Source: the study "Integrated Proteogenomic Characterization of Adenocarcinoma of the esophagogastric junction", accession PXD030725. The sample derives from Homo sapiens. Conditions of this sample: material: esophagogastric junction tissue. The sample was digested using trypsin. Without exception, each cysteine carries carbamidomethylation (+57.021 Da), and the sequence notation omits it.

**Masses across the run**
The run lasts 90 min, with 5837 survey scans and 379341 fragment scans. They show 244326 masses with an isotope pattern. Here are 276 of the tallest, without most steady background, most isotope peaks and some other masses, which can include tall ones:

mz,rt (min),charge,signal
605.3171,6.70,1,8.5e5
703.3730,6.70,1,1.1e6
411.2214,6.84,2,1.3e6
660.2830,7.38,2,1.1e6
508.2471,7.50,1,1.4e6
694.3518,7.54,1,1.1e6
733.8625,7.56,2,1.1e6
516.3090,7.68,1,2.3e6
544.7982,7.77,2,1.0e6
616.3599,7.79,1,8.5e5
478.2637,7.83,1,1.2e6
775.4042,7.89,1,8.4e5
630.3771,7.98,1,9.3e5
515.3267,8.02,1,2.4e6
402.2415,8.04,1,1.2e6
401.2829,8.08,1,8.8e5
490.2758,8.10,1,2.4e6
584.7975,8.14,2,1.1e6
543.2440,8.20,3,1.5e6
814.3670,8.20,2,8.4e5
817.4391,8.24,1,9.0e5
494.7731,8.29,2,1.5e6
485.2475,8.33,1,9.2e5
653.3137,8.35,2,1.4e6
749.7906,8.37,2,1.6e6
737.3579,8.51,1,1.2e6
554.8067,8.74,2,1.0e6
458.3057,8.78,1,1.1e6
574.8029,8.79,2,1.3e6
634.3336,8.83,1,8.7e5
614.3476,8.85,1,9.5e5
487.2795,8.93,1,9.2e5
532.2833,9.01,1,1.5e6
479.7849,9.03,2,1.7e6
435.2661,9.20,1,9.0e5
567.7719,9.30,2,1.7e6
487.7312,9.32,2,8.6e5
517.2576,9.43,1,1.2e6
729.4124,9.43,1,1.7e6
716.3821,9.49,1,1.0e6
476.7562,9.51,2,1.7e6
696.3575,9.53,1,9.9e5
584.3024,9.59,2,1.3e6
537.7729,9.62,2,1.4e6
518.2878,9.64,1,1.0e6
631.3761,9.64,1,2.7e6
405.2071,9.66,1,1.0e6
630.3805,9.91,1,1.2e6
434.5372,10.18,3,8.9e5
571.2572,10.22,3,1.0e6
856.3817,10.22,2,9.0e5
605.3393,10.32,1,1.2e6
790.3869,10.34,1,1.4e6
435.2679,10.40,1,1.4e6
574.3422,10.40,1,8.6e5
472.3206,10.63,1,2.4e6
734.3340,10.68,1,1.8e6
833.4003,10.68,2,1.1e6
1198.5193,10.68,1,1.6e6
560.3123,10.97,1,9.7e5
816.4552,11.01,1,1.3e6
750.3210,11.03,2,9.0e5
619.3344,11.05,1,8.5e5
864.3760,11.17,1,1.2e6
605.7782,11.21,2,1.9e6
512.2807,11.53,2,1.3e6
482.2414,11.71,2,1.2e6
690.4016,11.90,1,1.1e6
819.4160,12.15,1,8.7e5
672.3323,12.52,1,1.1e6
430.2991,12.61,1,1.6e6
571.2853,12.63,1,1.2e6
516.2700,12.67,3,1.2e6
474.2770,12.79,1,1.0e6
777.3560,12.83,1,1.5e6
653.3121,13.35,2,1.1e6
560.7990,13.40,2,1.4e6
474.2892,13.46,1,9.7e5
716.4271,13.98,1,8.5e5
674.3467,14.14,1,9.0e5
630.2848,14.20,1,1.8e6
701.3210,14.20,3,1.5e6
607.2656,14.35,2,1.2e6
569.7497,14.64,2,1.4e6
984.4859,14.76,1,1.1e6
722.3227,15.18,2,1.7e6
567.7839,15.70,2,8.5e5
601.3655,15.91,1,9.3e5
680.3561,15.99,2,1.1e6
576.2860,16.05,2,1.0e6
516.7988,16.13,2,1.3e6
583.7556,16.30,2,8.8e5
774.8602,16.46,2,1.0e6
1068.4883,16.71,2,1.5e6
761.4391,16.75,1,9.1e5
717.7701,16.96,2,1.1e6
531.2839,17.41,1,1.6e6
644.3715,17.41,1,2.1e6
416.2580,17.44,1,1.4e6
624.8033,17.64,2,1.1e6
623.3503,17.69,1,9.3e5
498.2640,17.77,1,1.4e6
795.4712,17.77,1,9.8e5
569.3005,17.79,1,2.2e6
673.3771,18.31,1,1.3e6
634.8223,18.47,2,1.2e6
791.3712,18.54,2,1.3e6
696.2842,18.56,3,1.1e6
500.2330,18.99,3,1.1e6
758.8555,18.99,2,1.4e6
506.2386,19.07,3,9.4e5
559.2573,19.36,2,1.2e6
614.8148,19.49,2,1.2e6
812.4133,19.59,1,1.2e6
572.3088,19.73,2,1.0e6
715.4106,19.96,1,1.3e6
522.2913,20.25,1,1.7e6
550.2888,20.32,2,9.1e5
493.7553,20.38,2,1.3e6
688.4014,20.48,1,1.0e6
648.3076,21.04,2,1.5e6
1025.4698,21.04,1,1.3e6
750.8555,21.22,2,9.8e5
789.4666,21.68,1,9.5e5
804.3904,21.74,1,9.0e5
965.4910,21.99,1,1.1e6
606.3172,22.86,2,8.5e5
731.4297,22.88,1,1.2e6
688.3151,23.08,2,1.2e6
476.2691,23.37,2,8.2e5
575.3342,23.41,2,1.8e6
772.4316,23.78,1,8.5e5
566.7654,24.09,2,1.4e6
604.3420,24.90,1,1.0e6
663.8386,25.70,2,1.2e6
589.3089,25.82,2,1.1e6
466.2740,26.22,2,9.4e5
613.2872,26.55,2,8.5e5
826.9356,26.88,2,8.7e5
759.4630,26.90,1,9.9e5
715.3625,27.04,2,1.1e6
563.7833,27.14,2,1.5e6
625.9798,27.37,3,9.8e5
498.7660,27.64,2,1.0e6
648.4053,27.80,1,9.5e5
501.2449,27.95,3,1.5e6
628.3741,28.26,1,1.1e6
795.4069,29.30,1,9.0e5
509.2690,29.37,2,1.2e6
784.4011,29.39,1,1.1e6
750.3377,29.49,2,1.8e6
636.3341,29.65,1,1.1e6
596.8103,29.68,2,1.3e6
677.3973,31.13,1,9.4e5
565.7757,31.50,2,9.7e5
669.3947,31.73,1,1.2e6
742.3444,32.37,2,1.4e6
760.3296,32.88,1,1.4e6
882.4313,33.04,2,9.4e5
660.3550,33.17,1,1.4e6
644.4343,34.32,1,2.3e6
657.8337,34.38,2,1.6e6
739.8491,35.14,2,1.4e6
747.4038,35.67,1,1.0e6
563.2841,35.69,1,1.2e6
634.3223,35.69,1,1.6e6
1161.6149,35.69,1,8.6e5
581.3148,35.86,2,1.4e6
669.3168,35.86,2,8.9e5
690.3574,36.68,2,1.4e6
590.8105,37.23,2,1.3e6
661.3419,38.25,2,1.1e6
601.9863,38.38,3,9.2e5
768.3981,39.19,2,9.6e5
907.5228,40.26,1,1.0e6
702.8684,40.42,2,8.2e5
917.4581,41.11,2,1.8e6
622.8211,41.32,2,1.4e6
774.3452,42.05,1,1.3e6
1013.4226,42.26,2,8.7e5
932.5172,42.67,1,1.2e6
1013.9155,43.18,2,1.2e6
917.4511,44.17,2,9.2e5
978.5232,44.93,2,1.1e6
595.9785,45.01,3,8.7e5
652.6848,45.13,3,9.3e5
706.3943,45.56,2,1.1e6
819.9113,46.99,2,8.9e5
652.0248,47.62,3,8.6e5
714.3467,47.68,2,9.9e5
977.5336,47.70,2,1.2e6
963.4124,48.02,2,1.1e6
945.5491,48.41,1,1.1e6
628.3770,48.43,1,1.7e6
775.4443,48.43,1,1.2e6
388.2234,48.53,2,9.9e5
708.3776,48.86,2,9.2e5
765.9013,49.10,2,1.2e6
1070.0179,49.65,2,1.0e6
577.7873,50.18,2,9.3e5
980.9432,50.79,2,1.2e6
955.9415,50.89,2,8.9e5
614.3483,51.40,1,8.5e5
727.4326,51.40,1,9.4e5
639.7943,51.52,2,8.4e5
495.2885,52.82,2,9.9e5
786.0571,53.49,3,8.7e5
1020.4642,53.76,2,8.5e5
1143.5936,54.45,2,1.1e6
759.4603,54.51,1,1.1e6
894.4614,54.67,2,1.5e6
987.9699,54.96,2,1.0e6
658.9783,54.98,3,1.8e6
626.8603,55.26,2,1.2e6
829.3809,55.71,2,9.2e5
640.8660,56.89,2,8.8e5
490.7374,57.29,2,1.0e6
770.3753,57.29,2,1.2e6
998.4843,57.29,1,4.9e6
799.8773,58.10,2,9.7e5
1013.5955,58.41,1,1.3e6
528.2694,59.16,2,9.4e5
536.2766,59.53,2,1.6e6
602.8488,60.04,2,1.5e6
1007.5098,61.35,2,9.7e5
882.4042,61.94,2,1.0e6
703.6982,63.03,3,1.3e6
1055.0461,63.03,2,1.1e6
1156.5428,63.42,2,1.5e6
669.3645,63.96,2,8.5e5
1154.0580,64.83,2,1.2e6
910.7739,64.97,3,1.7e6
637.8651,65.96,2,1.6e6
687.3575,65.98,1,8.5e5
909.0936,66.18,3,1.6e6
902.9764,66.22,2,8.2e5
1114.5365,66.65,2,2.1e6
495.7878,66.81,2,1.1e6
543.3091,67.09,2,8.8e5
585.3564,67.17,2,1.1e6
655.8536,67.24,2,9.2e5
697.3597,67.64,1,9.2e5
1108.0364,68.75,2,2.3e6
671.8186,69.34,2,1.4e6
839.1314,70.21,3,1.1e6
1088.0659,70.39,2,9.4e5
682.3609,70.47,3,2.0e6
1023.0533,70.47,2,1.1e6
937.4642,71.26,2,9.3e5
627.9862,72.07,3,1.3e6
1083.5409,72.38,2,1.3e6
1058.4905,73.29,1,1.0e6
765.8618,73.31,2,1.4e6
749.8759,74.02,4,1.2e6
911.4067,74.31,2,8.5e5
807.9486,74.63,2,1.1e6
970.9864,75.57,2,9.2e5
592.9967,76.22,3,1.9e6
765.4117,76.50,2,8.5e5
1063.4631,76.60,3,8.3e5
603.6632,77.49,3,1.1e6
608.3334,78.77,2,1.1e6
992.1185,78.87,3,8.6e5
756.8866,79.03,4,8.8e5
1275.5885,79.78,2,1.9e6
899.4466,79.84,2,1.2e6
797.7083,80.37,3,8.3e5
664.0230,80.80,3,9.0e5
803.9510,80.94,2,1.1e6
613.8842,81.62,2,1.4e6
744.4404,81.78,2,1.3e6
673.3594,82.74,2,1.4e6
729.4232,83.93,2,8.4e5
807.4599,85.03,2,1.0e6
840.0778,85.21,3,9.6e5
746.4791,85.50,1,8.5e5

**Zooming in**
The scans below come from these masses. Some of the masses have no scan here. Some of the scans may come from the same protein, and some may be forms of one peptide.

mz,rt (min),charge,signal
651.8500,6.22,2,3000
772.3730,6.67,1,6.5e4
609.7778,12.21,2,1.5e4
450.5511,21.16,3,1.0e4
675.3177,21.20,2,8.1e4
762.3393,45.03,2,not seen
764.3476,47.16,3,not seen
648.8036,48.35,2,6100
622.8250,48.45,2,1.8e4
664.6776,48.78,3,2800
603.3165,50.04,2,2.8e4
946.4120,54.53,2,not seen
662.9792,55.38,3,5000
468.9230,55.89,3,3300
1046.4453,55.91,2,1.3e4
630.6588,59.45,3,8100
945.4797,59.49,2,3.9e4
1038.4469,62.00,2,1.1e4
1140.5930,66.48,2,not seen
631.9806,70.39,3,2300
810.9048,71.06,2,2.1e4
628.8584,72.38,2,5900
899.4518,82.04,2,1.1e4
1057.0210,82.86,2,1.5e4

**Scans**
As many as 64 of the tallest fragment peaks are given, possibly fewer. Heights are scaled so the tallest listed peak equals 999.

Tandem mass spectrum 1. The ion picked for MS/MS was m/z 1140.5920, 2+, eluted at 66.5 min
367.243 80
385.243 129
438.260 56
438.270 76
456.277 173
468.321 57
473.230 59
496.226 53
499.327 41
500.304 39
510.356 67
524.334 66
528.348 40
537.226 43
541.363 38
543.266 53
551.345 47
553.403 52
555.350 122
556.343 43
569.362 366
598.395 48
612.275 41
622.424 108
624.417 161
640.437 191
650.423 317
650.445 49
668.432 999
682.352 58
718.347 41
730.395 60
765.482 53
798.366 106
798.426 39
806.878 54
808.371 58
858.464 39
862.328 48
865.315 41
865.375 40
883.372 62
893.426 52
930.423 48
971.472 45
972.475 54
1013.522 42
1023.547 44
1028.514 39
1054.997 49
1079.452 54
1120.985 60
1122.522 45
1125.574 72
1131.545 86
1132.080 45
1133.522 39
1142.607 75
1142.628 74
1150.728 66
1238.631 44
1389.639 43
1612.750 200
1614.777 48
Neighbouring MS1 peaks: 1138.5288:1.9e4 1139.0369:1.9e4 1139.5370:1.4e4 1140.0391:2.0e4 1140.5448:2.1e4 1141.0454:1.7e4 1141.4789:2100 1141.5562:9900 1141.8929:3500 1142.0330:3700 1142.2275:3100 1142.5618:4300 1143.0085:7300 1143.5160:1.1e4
Ion assignments: 668.432 b7, 569.362 b6, 650.423 b7-H2O, 1612.750 y15, 640.437 a7, 385.243 int. LLSA, 798.366 y15-NH3^2+, 473.230 y4-NH3, 806.878 y15^2+, 765.482 b8, 551.345 b6-H2O, 1132.080 precursor-NH3^2+
Peptide matches: {"LLLSAAVPAGQTYVDAGYEVDK": 0.60}

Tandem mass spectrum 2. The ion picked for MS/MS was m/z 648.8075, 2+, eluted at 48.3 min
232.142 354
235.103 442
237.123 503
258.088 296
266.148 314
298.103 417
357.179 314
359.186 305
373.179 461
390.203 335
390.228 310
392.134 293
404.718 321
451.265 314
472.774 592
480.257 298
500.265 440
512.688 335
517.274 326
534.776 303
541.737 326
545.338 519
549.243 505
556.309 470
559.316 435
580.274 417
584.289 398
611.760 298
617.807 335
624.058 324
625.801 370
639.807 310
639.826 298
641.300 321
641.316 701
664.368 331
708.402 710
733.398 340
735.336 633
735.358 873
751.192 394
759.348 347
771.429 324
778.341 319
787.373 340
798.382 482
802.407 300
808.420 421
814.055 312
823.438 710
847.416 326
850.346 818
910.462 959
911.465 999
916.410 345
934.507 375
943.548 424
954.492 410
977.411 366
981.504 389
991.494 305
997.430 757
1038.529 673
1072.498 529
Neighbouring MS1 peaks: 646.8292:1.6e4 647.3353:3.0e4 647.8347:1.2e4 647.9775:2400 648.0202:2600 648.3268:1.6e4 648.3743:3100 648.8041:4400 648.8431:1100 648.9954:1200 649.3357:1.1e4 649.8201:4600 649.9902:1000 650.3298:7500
Ion assignments: 911.465 y7 isotope, 910.462 y7, 708.402 y5, 823.438 y6, 1038.529 y9, 545.338 y4, 298.103 b3-H2O, 584.289 y10^2+, 981.504 y8, 639.807 precursor-H2O^2+
Peptide matches: {"EEGASDYVLWK": 0.99}

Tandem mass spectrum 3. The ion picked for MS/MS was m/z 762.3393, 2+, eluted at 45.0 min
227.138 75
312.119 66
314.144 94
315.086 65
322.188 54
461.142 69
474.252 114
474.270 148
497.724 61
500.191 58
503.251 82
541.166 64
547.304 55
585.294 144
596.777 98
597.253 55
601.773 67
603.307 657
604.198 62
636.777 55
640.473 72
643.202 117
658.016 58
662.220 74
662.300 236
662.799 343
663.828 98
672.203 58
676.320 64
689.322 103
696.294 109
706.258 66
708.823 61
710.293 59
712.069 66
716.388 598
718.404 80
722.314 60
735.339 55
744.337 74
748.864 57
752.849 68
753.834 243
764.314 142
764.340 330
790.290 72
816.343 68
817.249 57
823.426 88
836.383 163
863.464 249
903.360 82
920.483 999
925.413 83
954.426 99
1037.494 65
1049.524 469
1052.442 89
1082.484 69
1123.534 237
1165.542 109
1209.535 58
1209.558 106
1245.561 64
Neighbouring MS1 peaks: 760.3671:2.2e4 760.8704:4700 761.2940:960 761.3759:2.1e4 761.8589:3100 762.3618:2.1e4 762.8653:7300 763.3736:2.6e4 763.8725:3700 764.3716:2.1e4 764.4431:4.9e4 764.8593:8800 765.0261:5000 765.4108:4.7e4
Ion assignments: 920.483 y8, 603.307 y5, 716.388 y6, 1049.524 y9, 662.799 y11^2+ isotope, 863.464 y7, 753.834 precursor-NH3^2+, 662.300 y11^2+, 474.270 y4, 585.294 y5-H2O, 643.202 b6-H2O, 1209.558 y10, 689.322 y12-NH3^2+, 596.777 y10-NH3^2+, 903.360 b8-H2O, 790.290 b7-H2O, 461.142 int. NCEG, 604.198 b5
Peptide matches: {"EANCEGFIEEAVR": 0.99}

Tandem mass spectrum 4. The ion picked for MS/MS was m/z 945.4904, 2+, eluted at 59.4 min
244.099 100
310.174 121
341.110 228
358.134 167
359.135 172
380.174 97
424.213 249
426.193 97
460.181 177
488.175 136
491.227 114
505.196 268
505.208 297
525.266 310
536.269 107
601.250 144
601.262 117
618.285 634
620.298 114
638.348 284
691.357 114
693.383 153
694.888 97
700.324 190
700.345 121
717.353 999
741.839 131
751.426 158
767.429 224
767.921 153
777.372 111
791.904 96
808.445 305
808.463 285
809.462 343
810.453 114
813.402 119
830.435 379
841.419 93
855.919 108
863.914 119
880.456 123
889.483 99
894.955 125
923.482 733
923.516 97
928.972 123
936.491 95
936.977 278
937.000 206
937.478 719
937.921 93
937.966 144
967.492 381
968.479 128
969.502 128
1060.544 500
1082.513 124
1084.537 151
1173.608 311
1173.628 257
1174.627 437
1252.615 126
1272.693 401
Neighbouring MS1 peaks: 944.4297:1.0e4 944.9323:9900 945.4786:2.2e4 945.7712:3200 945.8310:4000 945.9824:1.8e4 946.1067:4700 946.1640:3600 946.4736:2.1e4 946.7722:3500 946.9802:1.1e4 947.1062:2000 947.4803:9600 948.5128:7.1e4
Ion assignments: 717.353 b6, 618.285 b5, 967.492 b8, 830.435 b7, 809.462 y7 isotope, 525.266 y4, 505.208 b4, 808.463 y7, 638.348 y5, 424.213 y3, 341.110 b3-NH3, 937.000 precursor-NH3^2+ isotope, 700.324 b6-NH3, 358.134 b3, 751.426 y6, 488.175 b4-NH3, 310.174 y2, 813.402 b7-NH3, 601.262 b5-NH3, 936.491 precursor-NH3^2+
Peptide matches: {"NNEFIVIHNGIITNYK as its M+1 isotope": 0.90}

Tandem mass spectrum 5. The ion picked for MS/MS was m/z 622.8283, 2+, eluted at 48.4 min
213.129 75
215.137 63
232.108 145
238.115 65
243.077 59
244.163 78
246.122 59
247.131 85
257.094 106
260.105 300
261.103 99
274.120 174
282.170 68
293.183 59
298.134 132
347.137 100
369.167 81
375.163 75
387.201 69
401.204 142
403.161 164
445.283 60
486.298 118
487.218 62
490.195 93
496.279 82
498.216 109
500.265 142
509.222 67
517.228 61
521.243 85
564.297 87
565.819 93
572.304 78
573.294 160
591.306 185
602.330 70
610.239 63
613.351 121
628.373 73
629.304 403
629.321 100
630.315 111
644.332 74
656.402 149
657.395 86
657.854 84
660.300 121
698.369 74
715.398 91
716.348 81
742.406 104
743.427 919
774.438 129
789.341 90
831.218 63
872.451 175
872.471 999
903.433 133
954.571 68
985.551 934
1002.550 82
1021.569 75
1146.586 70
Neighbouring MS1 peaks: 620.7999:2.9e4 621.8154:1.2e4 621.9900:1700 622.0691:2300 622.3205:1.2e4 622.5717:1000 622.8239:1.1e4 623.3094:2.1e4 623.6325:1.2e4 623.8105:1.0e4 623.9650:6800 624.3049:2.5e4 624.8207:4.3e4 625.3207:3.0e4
Ion assignments: 872.471 y8, 985.551 y9, 743.427 y7, 260.105 b2, 274.120 int. CL, 403.161 int. CLE, 573.294 y10^2+, 656.402 y6, 232.108 a2, 401.204 int. LESA, 660.300 b6, 490.195 int. CLES, 564.297 y10-H2O^2+, 244.163 y2, 293.183 y5^2+
Peptide matches: {"VCLESAVELPK": 0.99}

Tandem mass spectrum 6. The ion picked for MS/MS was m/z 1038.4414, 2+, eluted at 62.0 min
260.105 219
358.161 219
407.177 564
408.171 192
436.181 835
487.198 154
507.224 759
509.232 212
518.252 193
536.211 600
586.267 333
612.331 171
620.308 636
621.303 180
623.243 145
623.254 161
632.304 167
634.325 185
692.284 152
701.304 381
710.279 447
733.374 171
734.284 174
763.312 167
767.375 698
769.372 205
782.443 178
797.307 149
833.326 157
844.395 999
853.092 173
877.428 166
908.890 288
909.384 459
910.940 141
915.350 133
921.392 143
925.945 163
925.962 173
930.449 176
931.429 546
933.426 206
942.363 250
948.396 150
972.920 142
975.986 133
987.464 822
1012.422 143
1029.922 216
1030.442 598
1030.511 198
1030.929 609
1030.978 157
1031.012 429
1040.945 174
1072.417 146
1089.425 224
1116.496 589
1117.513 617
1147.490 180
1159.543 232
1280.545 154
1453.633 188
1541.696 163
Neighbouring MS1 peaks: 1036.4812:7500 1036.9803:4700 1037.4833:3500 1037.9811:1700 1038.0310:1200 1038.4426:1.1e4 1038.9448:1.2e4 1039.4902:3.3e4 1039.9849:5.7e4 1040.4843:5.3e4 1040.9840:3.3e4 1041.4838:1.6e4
Ion assignments: 436.181 y3, 987.464 y8, 507.224 y4, 767.375 y6, 620.308 y5, 536.211 b4, 1116.496 y9, 407.177 b3, 909.384 y15^2+ isotope, 710.279 b6, 908.890 y15^2+, 942.363 b8-H2O, 1089.425 b9, 260.105 b2, 1029.922 precursor-NH3^2+, 1453.633 y12, 930.449 y7, 623.254 b5, 692.284 b6-H2O, 797.307 b7, 972.920 y16^2+
Peptide matches: {"MQFESSSYEGYFLACEK": 0.99}

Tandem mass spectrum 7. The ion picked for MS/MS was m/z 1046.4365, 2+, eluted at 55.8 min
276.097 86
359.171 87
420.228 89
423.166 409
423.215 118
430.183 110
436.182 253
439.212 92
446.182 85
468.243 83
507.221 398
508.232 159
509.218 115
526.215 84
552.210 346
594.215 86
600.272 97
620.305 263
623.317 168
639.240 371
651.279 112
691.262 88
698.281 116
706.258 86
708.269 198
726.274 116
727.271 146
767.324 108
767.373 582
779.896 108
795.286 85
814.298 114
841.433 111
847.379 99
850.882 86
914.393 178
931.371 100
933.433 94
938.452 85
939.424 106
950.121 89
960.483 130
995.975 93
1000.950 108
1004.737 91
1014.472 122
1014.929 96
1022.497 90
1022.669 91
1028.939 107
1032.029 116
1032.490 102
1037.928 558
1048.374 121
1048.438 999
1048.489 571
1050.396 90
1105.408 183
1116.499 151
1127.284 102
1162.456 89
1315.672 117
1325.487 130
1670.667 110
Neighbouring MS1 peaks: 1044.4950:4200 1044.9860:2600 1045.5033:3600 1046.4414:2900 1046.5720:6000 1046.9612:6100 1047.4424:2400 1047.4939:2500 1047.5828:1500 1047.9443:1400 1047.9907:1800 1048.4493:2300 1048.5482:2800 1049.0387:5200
Compared with scan 6, this peptide measures about 15.99 Da heavier. Recurring here: that scan's y3, y4, y5, y6 and y9. Moved by the same mass: scan 6's b2 to 276.097, b3 to 423.166, b4 to 552.210, b5 to 639.240, b6 to 726.274.
Ion assignments: 767.373 y6, 1037.928 precursor-NH3^2+, 423.166 b3, 507.221 y4, 639.240 b5, 552.210 b4, 620.305 y5, 436.182 y3, 708.269 b6-H2O, 1105.408 b9, 1116.499 y9, 1325.487 b11, 698.281 a6, 726.274 b6, 359.171 b3-CH4SO, 276.097 b2, 795.286 b7-H2O
Peptide matches: {"M(+15.99)QFESSSYEGYFLACEK": 0.99}

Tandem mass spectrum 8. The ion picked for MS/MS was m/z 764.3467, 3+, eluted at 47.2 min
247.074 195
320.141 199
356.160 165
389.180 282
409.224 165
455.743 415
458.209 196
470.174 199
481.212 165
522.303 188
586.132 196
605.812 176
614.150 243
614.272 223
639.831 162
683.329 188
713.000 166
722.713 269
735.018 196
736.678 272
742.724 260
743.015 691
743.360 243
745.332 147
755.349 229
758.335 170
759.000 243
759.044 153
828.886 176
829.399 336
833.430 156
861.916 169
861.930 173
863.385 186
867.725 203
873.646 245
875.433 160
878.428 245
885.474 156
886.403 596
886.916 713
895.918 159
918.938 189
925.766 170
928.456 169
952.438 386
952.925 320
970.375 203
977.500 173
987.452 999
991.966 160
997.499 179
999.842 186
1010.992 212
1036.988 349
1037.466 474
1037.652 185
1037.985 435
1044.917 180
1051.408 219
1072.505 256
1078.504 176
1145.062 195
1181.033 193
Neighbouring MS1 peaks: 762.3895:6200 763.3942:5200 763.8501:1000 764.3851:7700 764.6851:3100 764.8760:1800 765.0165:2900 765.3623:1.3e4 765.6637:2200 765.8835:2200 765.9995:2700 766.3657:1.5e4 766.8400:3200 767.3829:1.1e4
Ion assignments: 987.452 y17^2+, 743.015 precursor-CH4SO^3+, 886.403 y15^2+, 455.743 y8^2+, 1036.988 y18^2+, 389.180 b4, 1072.505 y19^2+, 522.303 y4, 683.329 y12-H2O^2+, 997.499 y9, 828.886 y14^2+, 758.335 precursor-H2O^3+, 409.224 y3
Peptide matches: {"M(+15.99)AVAMDLCDRDSPFGSIHPR": 0.90}

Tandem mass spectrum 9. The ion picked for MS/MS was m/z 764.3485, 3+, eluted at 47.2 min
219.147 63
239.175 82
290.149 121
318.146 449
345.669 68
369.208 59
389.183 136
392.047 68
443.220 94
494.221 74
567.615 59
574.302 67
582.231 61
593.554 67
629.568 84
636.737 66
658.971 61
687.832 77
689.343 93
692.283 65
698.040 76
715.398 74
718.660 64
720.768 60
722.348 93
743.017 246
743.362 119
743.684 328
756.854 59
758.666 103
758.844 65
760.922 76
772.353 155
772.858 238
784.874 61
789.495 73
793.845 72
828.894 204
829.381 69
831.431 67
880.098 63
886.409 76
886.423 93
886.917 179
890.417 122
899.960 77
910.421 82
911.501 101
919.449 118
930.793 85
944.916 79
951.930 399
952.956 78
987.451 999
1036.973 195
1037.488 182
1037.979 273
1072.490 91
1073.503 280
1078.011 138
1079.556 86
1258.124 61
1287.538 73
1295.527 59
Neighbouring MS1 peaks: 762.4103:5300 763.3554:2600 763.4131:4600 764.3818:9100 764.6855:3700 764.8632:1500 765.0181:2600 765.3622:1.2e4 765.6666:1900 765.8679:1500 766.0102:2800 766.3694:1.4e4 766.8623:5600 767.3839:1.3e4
Same precursor as scan 8 and at about the same time. Recurring here: scan 8's b4, y14^2+, y15^2+, y17^2+, y18^2+ and y19^2+.
Ion assignments: 987.451 y17^2+, 318.146 b3, 951.930 y16^2+, 743.017 precursor-CH4SO^3+, 772.858 y13^2+ isotope, 828.894 y14^2+, 1036.973 y18^2+, 772.353 y13^2+, 389.183 b4, 290.149 a3, 758.666 precursor-NH3^3+, 1072.490 y19^2+, 886.409 y15^2+
Peptide matches: {"M(+15.99)AVAMDLCDRDSPFGSIHPR": 0.90}

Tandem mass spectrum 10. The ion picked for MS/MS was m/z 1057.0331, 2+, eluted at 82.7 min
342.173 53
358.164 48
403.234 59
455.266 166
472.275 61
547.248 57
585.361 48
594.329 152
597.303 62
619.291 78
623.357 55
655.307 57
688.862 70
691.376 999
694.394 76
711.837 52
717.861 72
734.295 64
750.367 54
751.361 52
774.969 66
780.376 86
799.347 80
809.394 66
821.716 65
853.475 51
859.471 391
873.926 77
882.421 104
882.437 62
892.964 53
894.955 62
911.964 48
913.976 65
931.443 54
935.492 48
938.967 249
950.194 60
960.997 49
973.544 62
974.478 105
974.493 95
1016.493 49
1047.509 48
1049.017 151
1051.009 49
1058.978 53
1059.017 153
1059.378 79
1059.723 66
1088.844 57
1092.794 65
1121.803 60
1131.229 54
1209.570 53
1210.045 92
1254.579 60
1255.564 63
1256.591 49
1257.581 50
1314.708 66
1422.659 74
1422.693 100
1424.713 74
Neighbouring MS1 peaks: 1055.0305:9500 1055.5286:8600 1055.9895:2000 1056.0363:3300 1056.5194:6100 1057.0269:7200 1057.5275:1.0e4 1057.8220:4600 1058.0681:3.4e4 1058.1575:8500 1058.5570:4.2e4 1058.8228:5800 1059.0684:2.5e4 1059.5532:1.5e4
Ion assignments: 691.376 y6, 859.471 y8, 938.967 b17^2+, 455.266 int. PPFI, 594.329 y5, 1422.693 b13, 974.493 b18^2+, 799.347 b6, 619.291 b11-NH3^2+, 873.926 b16-NH3^2+, 1314.708 y13, 882.437 b16^2+, 1254.579 b11, 623.357 int. PAPPFI, 751.361 b14-H2O^2+, 711.837 b13^2+
Peptide matches: {"QCPLYHPSSALPAPPFIAF": 0.80}

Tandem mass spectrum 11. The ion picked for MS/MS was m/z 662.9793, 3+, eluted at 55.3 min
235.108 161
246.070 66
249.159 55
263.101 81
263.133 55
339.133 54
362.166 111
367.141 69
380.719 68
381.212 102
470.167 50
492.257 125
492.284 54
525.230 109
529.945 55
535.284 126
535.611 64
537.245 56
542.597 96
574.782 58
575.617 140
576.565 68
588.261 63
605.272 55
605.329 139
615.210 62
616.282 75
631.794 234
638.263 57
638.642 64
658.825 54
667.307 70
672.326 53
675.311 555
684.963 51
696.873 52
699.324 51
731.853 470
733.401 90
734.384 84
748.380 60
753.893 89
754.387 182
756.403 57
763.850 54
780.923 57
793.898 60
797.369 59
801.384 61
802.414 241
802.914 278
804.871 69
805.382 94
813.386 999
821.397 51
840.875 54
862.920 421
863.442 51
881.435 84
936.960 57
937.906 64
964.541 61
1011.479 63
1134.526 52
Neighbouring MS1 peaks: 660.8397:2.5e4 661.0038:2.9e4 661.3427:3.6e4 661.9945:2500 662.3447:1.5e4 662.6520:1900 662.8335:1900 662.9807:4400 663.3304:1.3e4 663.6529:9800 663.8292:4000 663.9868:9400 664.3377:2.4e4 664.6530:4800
Ion assignments: 813.386 y14^2+, 675.311 y12^2+, 731.853 y13^2+, 862.920 y15^2+, 631.794 y11^2+, 235.108 a2, 575.617 y15^3+, 605.329 y5, 492.257 y4, 362.166 b3, 525.230 b4, 733.401 y6, 263.101 b2, 804.871 y14-NH3^2+, 1011.479 y8, 574.782 y9^2+, 537.245 b10-H2O^2+
Peptide matches: {"DFVYISGGHDYQIGPYR": 0.99}

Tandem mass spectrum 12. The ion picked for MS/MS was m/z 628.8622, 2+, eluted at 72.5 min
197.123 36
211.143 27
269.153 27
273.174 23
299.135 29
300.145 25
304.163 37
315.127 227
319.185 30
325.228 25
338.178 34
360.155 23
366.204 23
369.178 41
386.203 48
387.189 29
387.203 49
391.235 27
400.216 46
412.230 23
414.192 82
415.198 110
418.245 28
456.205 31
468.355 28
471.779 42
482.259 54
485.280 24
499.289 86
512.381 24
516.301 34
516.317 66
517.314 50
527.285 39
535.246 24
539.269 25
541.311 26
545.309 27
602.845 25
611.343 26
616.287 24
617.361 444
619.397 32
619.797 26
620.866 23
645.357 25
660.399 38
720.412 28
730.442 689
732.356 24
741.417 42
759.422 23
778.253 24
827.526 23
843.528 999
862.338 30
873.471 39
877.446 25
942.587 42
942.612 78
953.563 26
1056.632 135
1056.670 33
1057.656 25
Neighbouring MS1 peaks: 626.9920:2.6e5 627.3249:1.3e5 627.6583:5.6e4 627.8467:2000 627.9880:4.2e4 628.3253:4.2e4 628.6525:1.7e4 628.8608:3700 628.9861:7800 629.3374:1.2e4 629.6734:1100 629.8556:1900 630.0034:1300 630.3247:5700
Ion assignments: 843.528 y7, 730.442 y6, 617.361 y5, 315.127 b3, 1056.632 y9, 499.289 y4-NH3, 414.192 b4, 516.317 y4, 386.203 a4, 400.216 y3-NH3, 741.417 b7, 942.587 y8, 527.285 b5, 304.163 y2, 953.563 b9
Peptide matches: {"AENVLLTVLER": 0.99}

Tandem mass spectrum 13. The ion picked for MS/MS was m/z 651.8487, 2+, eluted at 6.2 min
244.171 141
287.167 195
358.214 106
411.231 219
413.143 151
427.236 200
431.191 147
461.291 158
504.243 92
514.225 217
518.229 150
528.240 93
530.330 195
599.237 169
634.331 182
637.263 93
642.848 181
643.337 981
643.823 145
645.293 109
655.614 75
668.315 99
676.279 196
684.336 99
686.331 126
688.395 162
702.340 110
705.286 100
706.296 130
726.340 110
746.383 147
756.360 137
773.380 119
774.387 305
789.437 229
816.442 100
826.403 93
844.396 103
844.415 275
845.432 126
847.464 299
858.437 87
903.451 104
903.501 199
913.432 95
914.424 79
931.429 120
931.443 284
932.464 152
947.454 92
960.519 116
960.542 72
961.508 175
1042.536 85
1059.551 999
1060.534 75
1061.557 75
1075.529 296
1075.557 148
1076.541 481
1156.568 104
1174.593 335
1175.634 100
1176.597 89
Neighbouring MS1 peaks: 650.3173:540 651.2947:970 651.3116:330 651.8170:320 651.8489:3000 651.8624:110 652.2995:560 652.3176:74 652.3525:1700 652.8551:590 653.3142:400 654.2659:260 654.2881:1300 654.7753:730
Ion assignments: 1059.551 b12, 643.337 precursor-NH3^2+, 1174.593 y13, 1075.529 y12, 931.443 b11, 844.415 b10, 789.437 y8, 903.501 y10, 530.330 y5, 642.848 precursor-H2O^2+, 688.395 y7, 756.360 b9-NH3, 773.380 b9, 960.519 y11, 702.340 b8, 903.451 a11, 684.336 b8-H2O, 913.432 b11-H2O, 826.403 b10-H2O, 1042.536 b12-NH3, 914.424 b11-NH3
Peptide matches: {"KVDGGGTSAASKPK": 0.99}

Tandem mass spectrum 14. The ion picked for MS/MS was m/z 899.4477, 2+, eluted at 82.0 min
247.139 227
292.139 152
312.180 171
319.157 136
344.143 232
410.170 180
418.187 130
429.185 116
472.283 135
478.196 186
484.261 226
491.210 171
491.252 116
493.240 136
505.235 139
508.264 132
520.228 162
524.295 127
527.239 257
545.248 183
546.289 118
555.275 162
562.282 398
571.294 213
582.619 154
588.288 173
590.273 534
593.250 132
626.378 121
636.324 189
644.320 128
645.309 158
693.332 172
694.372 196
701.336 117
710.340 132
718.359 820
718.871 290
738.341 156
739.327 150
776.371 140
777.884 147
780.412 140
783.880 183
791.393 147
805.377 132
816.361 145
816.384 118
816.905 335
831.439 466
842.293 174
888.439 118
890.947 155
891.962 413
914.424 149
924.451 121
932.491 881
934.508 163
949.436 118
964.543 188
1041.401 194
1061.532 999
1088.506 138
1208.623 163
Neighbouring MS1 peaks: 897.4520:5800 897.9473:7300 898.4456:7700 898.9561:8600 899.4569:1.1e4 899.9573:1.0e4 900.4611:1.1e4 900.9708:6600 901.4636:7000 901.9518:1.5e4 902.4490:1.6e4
Ion assignments: 1061.532 y9, 932.491 y8, 718.359 y6, 590.273 b5, 831.439 y7, 562.282 a5, 816.905 y14-H2O^2+, 718.871 y12^2+, 344.143 int. DDL, 484.261 y4, 571.294 y5, 312.180 y2, 491.210 int. DDLF, 1208.623 y10, 776.371 y13^2+, 710.340 y12-NH3^2+, 949.436 b8-H2O, 701.336 y6-NH3, 491.252 int. LFET
Peptide matches: {"FVDDLFETIFSTAHR": 0.99}

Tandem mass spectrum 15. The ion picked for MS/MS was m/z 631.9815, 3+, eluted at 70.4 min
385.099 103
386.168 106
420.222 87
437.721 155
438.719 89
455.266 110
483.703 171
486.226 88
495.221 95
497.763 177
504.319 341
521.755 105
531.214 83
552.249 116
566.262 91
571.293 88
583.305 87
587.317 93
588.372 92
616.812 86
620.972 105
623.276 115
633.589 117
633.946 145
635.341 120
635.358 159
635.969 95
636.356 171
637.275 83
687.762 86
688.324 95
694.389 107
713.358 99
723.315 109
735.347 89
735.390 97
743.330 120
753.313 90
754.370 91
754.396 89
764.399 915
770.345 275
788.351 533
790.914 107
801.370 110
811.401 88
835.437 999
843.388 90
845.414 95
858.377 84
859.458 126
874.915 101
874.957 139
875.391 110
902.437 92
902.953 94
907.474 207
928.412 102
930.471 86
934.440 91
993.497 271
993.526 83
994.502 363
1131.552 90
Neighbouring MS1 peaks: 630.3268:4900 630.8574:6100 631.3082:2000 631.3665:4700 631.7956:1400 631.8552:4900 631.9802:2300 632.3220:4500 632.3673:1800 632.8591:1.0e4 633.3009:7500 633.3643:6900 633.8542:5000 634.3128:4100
Ion assignments: 835.437 y7, 764.399 y6, 788.351 b7, 504.319 y4, 770.345 b7-H2O, 993.497 y9, 635.358 y5, 623.276 b6-H2O, 386.168 b7-NH3^2+, 713.358 y13^2+, 566.262 b5-H2O, 486.226 b9-NH3^2+
Peptide matches: {"EKNPDGFLSAAEMPLFK": 0.90}

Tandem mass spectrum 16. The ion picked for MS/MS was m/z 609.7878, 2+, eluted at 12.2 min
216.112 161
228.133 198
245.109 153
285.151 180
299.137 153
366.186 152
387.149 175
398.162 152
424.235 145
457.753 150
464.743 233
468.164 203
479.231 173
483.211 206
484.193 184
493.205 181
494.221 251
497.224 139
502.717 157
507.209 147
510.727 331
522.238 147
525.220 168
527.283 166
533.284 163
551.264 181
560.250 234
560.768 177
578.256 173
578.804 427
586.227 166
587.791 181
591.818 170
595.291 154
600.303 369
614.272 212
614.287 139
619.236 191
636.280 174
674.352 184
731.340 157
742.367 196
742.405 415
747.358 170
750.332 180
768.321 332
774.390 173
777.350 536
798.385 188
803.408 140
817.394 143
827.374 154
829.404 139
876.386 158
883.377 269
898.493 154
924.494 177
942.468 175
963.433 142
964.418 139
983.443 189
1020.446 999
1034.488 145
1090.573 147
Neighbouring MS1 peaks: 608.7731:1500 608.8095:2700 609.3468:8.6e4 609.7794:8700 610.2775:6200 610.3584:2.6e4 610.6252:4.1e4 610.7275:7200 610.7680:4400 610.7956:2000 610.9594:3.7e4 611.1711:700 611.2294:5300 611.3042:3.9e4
Ion assignments: 1020.446 y8, 777.350 y6, 510.727 y8^2+, 560.250 y9^2+, 614.272 y5, 742.367 b6, 551.264 y9-H2O^2+, 525.220 int. YHSH, 424.235 b4-H2O, 963.433 y7, 829.404 b7
Peptide matches: {"VVGWYHSHPH": 0.99}

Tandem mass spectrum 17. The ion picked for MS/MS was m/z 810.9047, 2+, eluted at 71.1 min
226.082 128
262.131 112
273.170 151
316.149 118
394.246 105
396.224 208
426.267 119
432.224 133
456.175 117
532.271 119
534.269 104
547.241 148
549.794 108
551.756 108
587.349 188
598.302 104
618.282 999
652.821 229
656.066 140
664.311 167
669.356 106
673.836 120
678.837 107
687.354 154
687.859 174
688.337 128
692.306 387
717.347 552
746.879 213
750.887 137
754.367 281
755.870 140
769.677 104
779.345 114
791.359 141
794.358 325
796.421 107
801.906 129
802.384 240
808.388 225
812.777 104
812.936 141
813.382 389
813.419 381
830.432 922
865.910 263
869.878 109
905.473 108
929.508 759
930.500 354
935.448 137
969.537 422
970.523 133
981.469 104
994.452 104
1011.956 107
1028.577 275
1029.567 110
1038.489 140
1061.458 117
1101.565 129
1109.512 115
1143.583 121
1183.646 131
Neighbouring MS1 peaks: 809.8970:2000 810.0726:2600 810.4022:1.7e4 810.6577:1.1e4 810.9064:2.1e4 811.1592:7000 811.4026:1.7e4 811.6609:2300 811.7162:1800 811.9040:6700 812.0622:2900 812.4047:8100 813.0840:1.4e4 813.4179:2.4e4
Ion assignments: 618.282 y5, 830.432 y7, 929.508 y8, 717.347 y6, 692.306 b6, 813.419 y7-NH3, 1028.577 y9, 802.384 precursor-NH3^2+, 664.311 a6, 547.241 y4, 432.224 y3, 801.906 precursor-H2O^2+, 1143.583 y10
Peptide matches: {"GLFCDVVLVADEQR": 0.99}

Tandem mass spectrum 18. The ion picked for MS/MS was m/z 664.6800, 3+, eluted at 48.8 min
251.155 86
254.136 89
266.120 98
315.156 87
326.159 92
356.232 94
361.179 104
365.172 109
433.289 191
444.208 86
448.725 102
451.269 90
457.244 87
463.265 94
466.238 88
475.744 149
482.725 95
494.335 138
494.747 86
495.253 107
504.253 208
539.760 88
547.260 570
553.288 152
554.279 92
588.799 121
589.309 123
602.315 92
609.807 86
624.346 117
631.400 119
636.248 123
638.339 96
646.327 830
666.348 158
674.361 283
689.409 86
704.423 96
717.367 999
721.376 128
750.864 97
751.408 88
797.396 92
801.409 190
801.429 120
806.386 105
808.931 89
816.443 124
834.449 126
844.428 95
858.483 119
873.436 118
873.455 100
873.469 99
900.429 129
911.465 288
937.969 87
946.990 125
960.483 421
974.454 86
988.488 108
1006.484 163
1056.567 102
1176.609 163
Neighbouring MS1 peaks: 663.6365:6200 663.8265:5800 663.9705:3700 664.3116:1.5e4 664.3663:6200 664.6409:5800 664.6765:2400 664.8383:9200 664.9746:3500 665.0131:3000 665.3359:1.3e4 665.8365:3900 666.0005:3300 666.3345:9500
Ion assignments: 717.367 y6, 646.327 y5, 547.260 y4, 960.483 y9, 911.465 y17^2+, 1176.609 b12, 494.335 b5, 946.990 y18^2+, 816.443 y7, 588.799 b12^2+, 631.400 b6, 806.386 y15^2+, 361.179 y3, 873.455 y8, 638.339 b13^2+, 797.396 y15-H2O^2+, 315.156 y5-NH3^2+, 937.969 y18-H2O^2+
Peptide matches: {"VAPLLHANSESGVAVWEGR": 0.99}

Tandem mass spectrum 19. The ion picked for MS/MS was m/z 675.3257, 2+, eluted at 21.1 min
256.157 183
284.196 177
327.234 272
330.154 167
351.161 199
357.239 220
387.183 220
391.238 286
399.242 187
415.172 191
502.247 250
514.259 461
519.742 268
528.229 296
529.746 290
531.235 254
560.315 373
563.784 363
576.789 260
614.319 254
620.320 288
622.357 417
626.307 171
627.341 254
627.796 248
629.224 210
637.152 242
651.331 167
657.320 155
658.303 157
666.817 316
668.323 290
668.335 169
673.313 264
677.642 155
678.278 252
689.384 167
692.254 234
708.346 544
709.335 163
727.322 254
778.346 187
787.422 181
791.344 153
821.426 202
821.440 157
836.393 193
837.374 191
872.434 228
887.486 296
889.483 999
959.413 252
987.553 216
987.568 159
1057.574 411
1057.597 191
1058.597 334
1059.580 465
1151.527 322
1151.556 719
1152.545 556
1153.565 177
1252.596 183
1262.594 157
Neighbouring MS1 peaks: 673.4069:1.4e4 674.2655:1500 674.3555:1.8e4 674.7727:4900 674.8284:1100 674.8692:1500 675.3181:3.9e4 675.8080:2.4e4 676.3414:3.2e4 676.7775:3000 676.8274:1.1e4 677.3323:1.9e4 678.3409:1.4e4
Ion assignments: 1151.556 y10, 708.346 y6, 514.259 y4, 666.817 precursor-NH3^2+, 519.742 b10-H2O^2+, 821.426 y7, 836.393 b8, 1252.596 y11, 651.331 y5
Peptide matches: {"PTSENLGHGYFK": 0.99}

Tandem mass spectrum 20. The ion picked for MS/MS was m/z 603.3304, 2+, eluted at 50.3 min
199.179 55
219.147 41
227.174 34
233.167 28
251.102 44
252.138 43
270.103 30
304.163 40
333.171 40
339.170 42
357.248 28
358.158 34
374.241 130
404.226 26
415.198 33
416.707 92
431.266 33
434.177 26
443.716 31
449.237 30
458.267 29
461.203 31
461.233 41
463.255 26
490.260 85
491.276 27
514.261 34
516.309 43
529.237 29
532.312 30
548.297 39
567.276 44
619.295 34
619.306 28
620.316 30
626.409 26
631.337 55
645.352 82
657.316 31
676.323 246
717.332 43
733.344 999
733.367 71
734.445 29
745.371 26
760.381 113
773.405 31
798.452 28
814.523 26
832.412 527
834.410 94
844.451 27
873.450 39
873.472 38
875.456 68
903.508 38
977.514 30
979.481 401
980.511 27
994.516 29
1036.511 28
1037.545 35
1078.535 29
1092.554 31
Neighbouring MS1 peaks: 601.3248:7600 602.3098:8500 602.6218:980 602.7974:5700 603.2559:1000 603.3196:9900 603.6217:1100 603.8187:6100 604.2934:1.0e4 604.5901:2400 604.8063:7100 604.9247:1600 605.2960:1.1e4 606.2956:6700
Ion assignments: 733.344 y7, 832.412 y8, 979.481 y9, 676.323 y6, 374.241 b3, 416.707 y8^2+, 490.260 y4, 199.179 a2, 304.163 y2, 227.174 b2, 1092.554 y10, 619.306 y5
Peptide matches: {"LLFVGGEVSER": 0.99}

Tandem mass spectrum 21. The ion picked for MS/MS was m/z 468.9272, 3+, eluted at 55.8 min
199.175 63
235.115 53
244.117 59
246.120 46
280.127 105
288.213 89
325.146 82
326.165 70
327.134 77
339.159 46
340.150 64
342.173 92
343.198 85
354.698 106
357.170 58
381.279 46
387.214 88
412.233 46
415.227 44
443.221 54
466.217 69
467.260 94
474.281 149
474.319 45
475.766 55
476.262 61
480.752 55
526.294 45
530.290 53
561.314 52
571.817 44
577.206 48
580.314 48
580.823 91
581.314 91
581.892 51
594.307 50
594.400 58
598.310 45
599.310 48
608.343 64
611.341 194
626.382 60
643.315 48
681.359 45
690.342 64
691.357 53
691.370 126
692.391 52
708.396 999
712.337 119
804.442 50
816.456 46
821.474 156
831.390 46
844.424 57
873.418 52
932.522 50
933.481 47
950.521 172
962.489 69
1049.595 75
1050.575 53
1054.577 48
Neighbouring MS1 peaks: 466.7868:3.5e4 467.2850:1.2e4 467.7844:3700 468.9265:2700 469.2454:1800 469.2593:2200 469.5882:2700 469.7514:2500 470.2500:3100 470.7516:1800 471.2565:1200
Ion assignments: 708.396 y5, 611.341 y4, 950.521 y7, 821.474 y6, 474.281 y3, 691.370 y5-NH3, 354.698 y5^2+, 580.823 y9-NH3^2+, 1049.595 y8, 475.766 y7^2+, 594.307 y4-NH3, 804.442 y6-NH3, 932.522 y7-H2O, 580.314 y9-H2O^2+, 933.481 y7-NH3
Peptide matches: {"LNQVELPHWLR": 0.99}

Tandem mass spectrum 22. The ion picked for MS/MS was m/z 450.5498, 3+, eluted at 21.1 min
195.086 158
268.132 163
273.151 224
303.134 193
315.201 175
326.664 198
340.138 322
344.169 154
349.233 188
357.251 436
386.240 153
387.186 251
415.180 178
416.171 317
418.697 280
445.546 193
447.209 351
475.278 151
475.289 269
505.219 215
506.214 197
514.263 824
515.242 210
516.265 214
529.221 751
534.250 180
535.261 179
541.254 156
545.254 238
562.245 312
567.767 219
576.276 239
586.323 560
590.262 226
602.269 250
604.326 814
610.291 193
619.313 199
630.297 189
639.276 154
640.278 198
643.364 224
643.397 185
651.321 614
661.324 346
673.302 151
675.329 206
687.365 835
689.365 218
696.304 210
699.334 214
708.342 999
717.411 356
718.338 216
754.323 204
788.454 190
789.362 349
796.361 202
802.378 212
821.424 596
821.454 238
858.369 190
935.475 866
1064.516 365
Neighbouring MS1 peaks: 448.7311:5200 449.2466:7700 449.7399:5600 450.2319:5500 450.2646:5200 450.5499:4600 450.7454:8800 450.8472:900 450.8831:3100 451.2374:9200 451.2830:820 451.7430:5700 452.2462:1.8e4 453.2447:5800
Same neutral mass as scan 19, at another charge and at about the same time. Recurring here: scan 19's y4, y5, y6 and y7.
Ion assignments: 708.342 y6, 935.475 y8, 514.263 y4, 529.221 b5, 651.321 y5, 821.424 y7, 1064.516 y9, 447.209 b9^2+, 418.697 b8^2+, 387.186 a4, 602.269 b11^2+, 576.276 y10^2+, 567.767 y10-NH3^2+, 505.219 int. HGYF, 699.334 b7, 675.329 precursor^2+, 415.180 b4, 268.132 b3-H2O
Peptide matches: {"PTSENLGHGYFK": 0.99}

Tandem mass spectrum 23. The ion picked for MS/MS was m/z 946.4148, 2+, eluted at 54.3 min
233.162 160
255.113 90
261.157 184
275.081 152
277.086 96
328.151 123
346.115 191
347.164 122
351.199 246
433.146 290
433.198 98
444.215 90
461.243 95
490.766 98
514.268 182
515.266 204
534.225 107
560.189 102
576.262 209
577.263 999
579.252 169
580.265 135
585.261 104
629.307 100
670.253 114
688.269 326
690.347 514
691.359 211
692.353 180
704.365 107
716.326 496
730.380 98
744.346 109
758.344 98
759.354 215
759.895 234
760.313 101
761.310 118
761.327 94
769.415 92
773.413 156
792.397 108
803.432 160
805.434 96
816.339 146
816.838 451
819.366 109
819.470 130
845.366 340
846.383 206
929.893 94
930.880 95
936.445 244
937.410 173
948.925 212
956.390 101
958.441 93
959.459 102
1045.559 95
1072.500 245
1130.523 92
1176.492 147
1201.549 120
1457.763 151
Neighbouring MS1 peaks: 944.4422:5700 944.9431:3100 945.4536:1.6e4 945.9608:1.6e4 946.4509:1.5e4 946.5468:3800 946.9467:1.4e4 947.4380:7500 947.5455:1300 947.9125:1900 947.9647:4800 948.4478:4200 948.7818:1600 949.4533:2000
Ion assignments: 716.326 y6, 845.366 y7, 351.199 y3, 1072.500 y9, 576.262 b5, 261.157 b2, 514.268 y4, 937.410 precursor-H2O^2+, 233.162 a2, 1176.492 b10, 816.339 y14^2+, 1201.549 y10, 461.243 b4, 958.441 y8
Peptide matches: {"FIAEDDENLESDYFGK": 0.99}

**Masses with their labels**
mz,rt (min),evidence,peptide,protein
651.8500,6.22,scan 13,KVDGGGTSAASKPK,GPR108
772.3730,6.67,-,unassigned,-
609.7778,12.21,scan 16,VVGWYHSHPH,BRCC3
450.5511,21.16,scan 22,PTSENLGHGYFK,SIAE
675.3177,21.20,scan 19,PTSENLGHGYFK,SIAE
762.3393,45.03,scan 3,EANCEGFIEEAVR,KLHL36
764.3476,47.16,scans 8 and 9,M(+15.99)AVAMDLCDRDSPFGSIHPR,SIAE
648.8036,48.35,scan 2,EEGASDYVLWK,GPR108
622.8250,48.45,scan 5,VCLESAVELPK,BRCC3
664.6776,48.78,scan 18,VAPLLHANSESGVAVWEGR,KLHL36
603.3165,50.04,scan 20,LLFVGGEVSER,KLHL36
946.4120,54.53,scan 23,FIAEDDENLESDYFGK,IL18
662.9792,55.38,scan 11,DFVYISGGHDYQIGPYR,KLHL36
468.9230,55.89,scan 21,LNQVELPHWLR,PISD
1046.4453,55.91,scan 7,M(+15.99)QFESSSYEGYFLACEK,IL18
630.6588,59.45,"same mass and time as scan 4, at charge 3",NNEFIVIHNGIITNYK as its M+1 isotope,GFPT1
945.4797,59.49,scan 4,NNEFIVIHNGIITNYK as its M+1 isotope,GFPT1
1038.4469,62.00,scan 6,MQFESSSYEGYFLACEK,IL18
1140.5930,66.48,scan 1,LLLSAAVPAGQTYVDAGYEVDK (uncertain),"CHIT1, if the peptide is right"
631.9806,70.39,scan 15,EKNPDGFLSAAEMPLFK,GPR108
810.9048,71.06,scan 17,GLFCDVVLVADEQR,KLHL36
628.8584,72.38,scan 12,AENVLLTVLER,MAB21L4
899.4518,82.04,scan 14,FVDDLFETIFSTAHR,PLXNA1 (or a close relative)
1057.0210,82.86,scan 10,QCPLYHPSSALPAPPFIAF (uncertain),"SIAE, if the peptide is right"

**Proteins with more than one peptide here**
- Scans 2, 13 and 15: 3 peptides of Protein GPR108 (GPR108, Q9NPR9). These scans cover residues 163-176, 246-262 and 389-399 of its 543 residues.
- Scans 3, 11, 17, 18 and 20: 5 peptides of Kelch-like protein 36 (KLHL36, Q8N4N3). These scans cover residues 43-56, 260-272, 297-307, 444-460 and 529-547 of its 616 residues.
- Scans 5 and 16: 2 peptides of Lys-63-specific deubiquitinase BRCC36 (BRCC3, P46736). These scans cover residues 117-126 and 227-237 of its 316 residues.
- Scans 6, 7 and 23: 2 peptides of Interleukin-18 (IL18, Q14116). These scans cover residues 25-40 and 149-165 of its 193 residues.
- Scans 8, 9, 19 and 22: 2 peptides of Sialate O-acetylesterase (SIAE, Q9HAT2). These scans cover residues 179-190 and 360-379 of its 523 residues. Scan 10 may belong here too.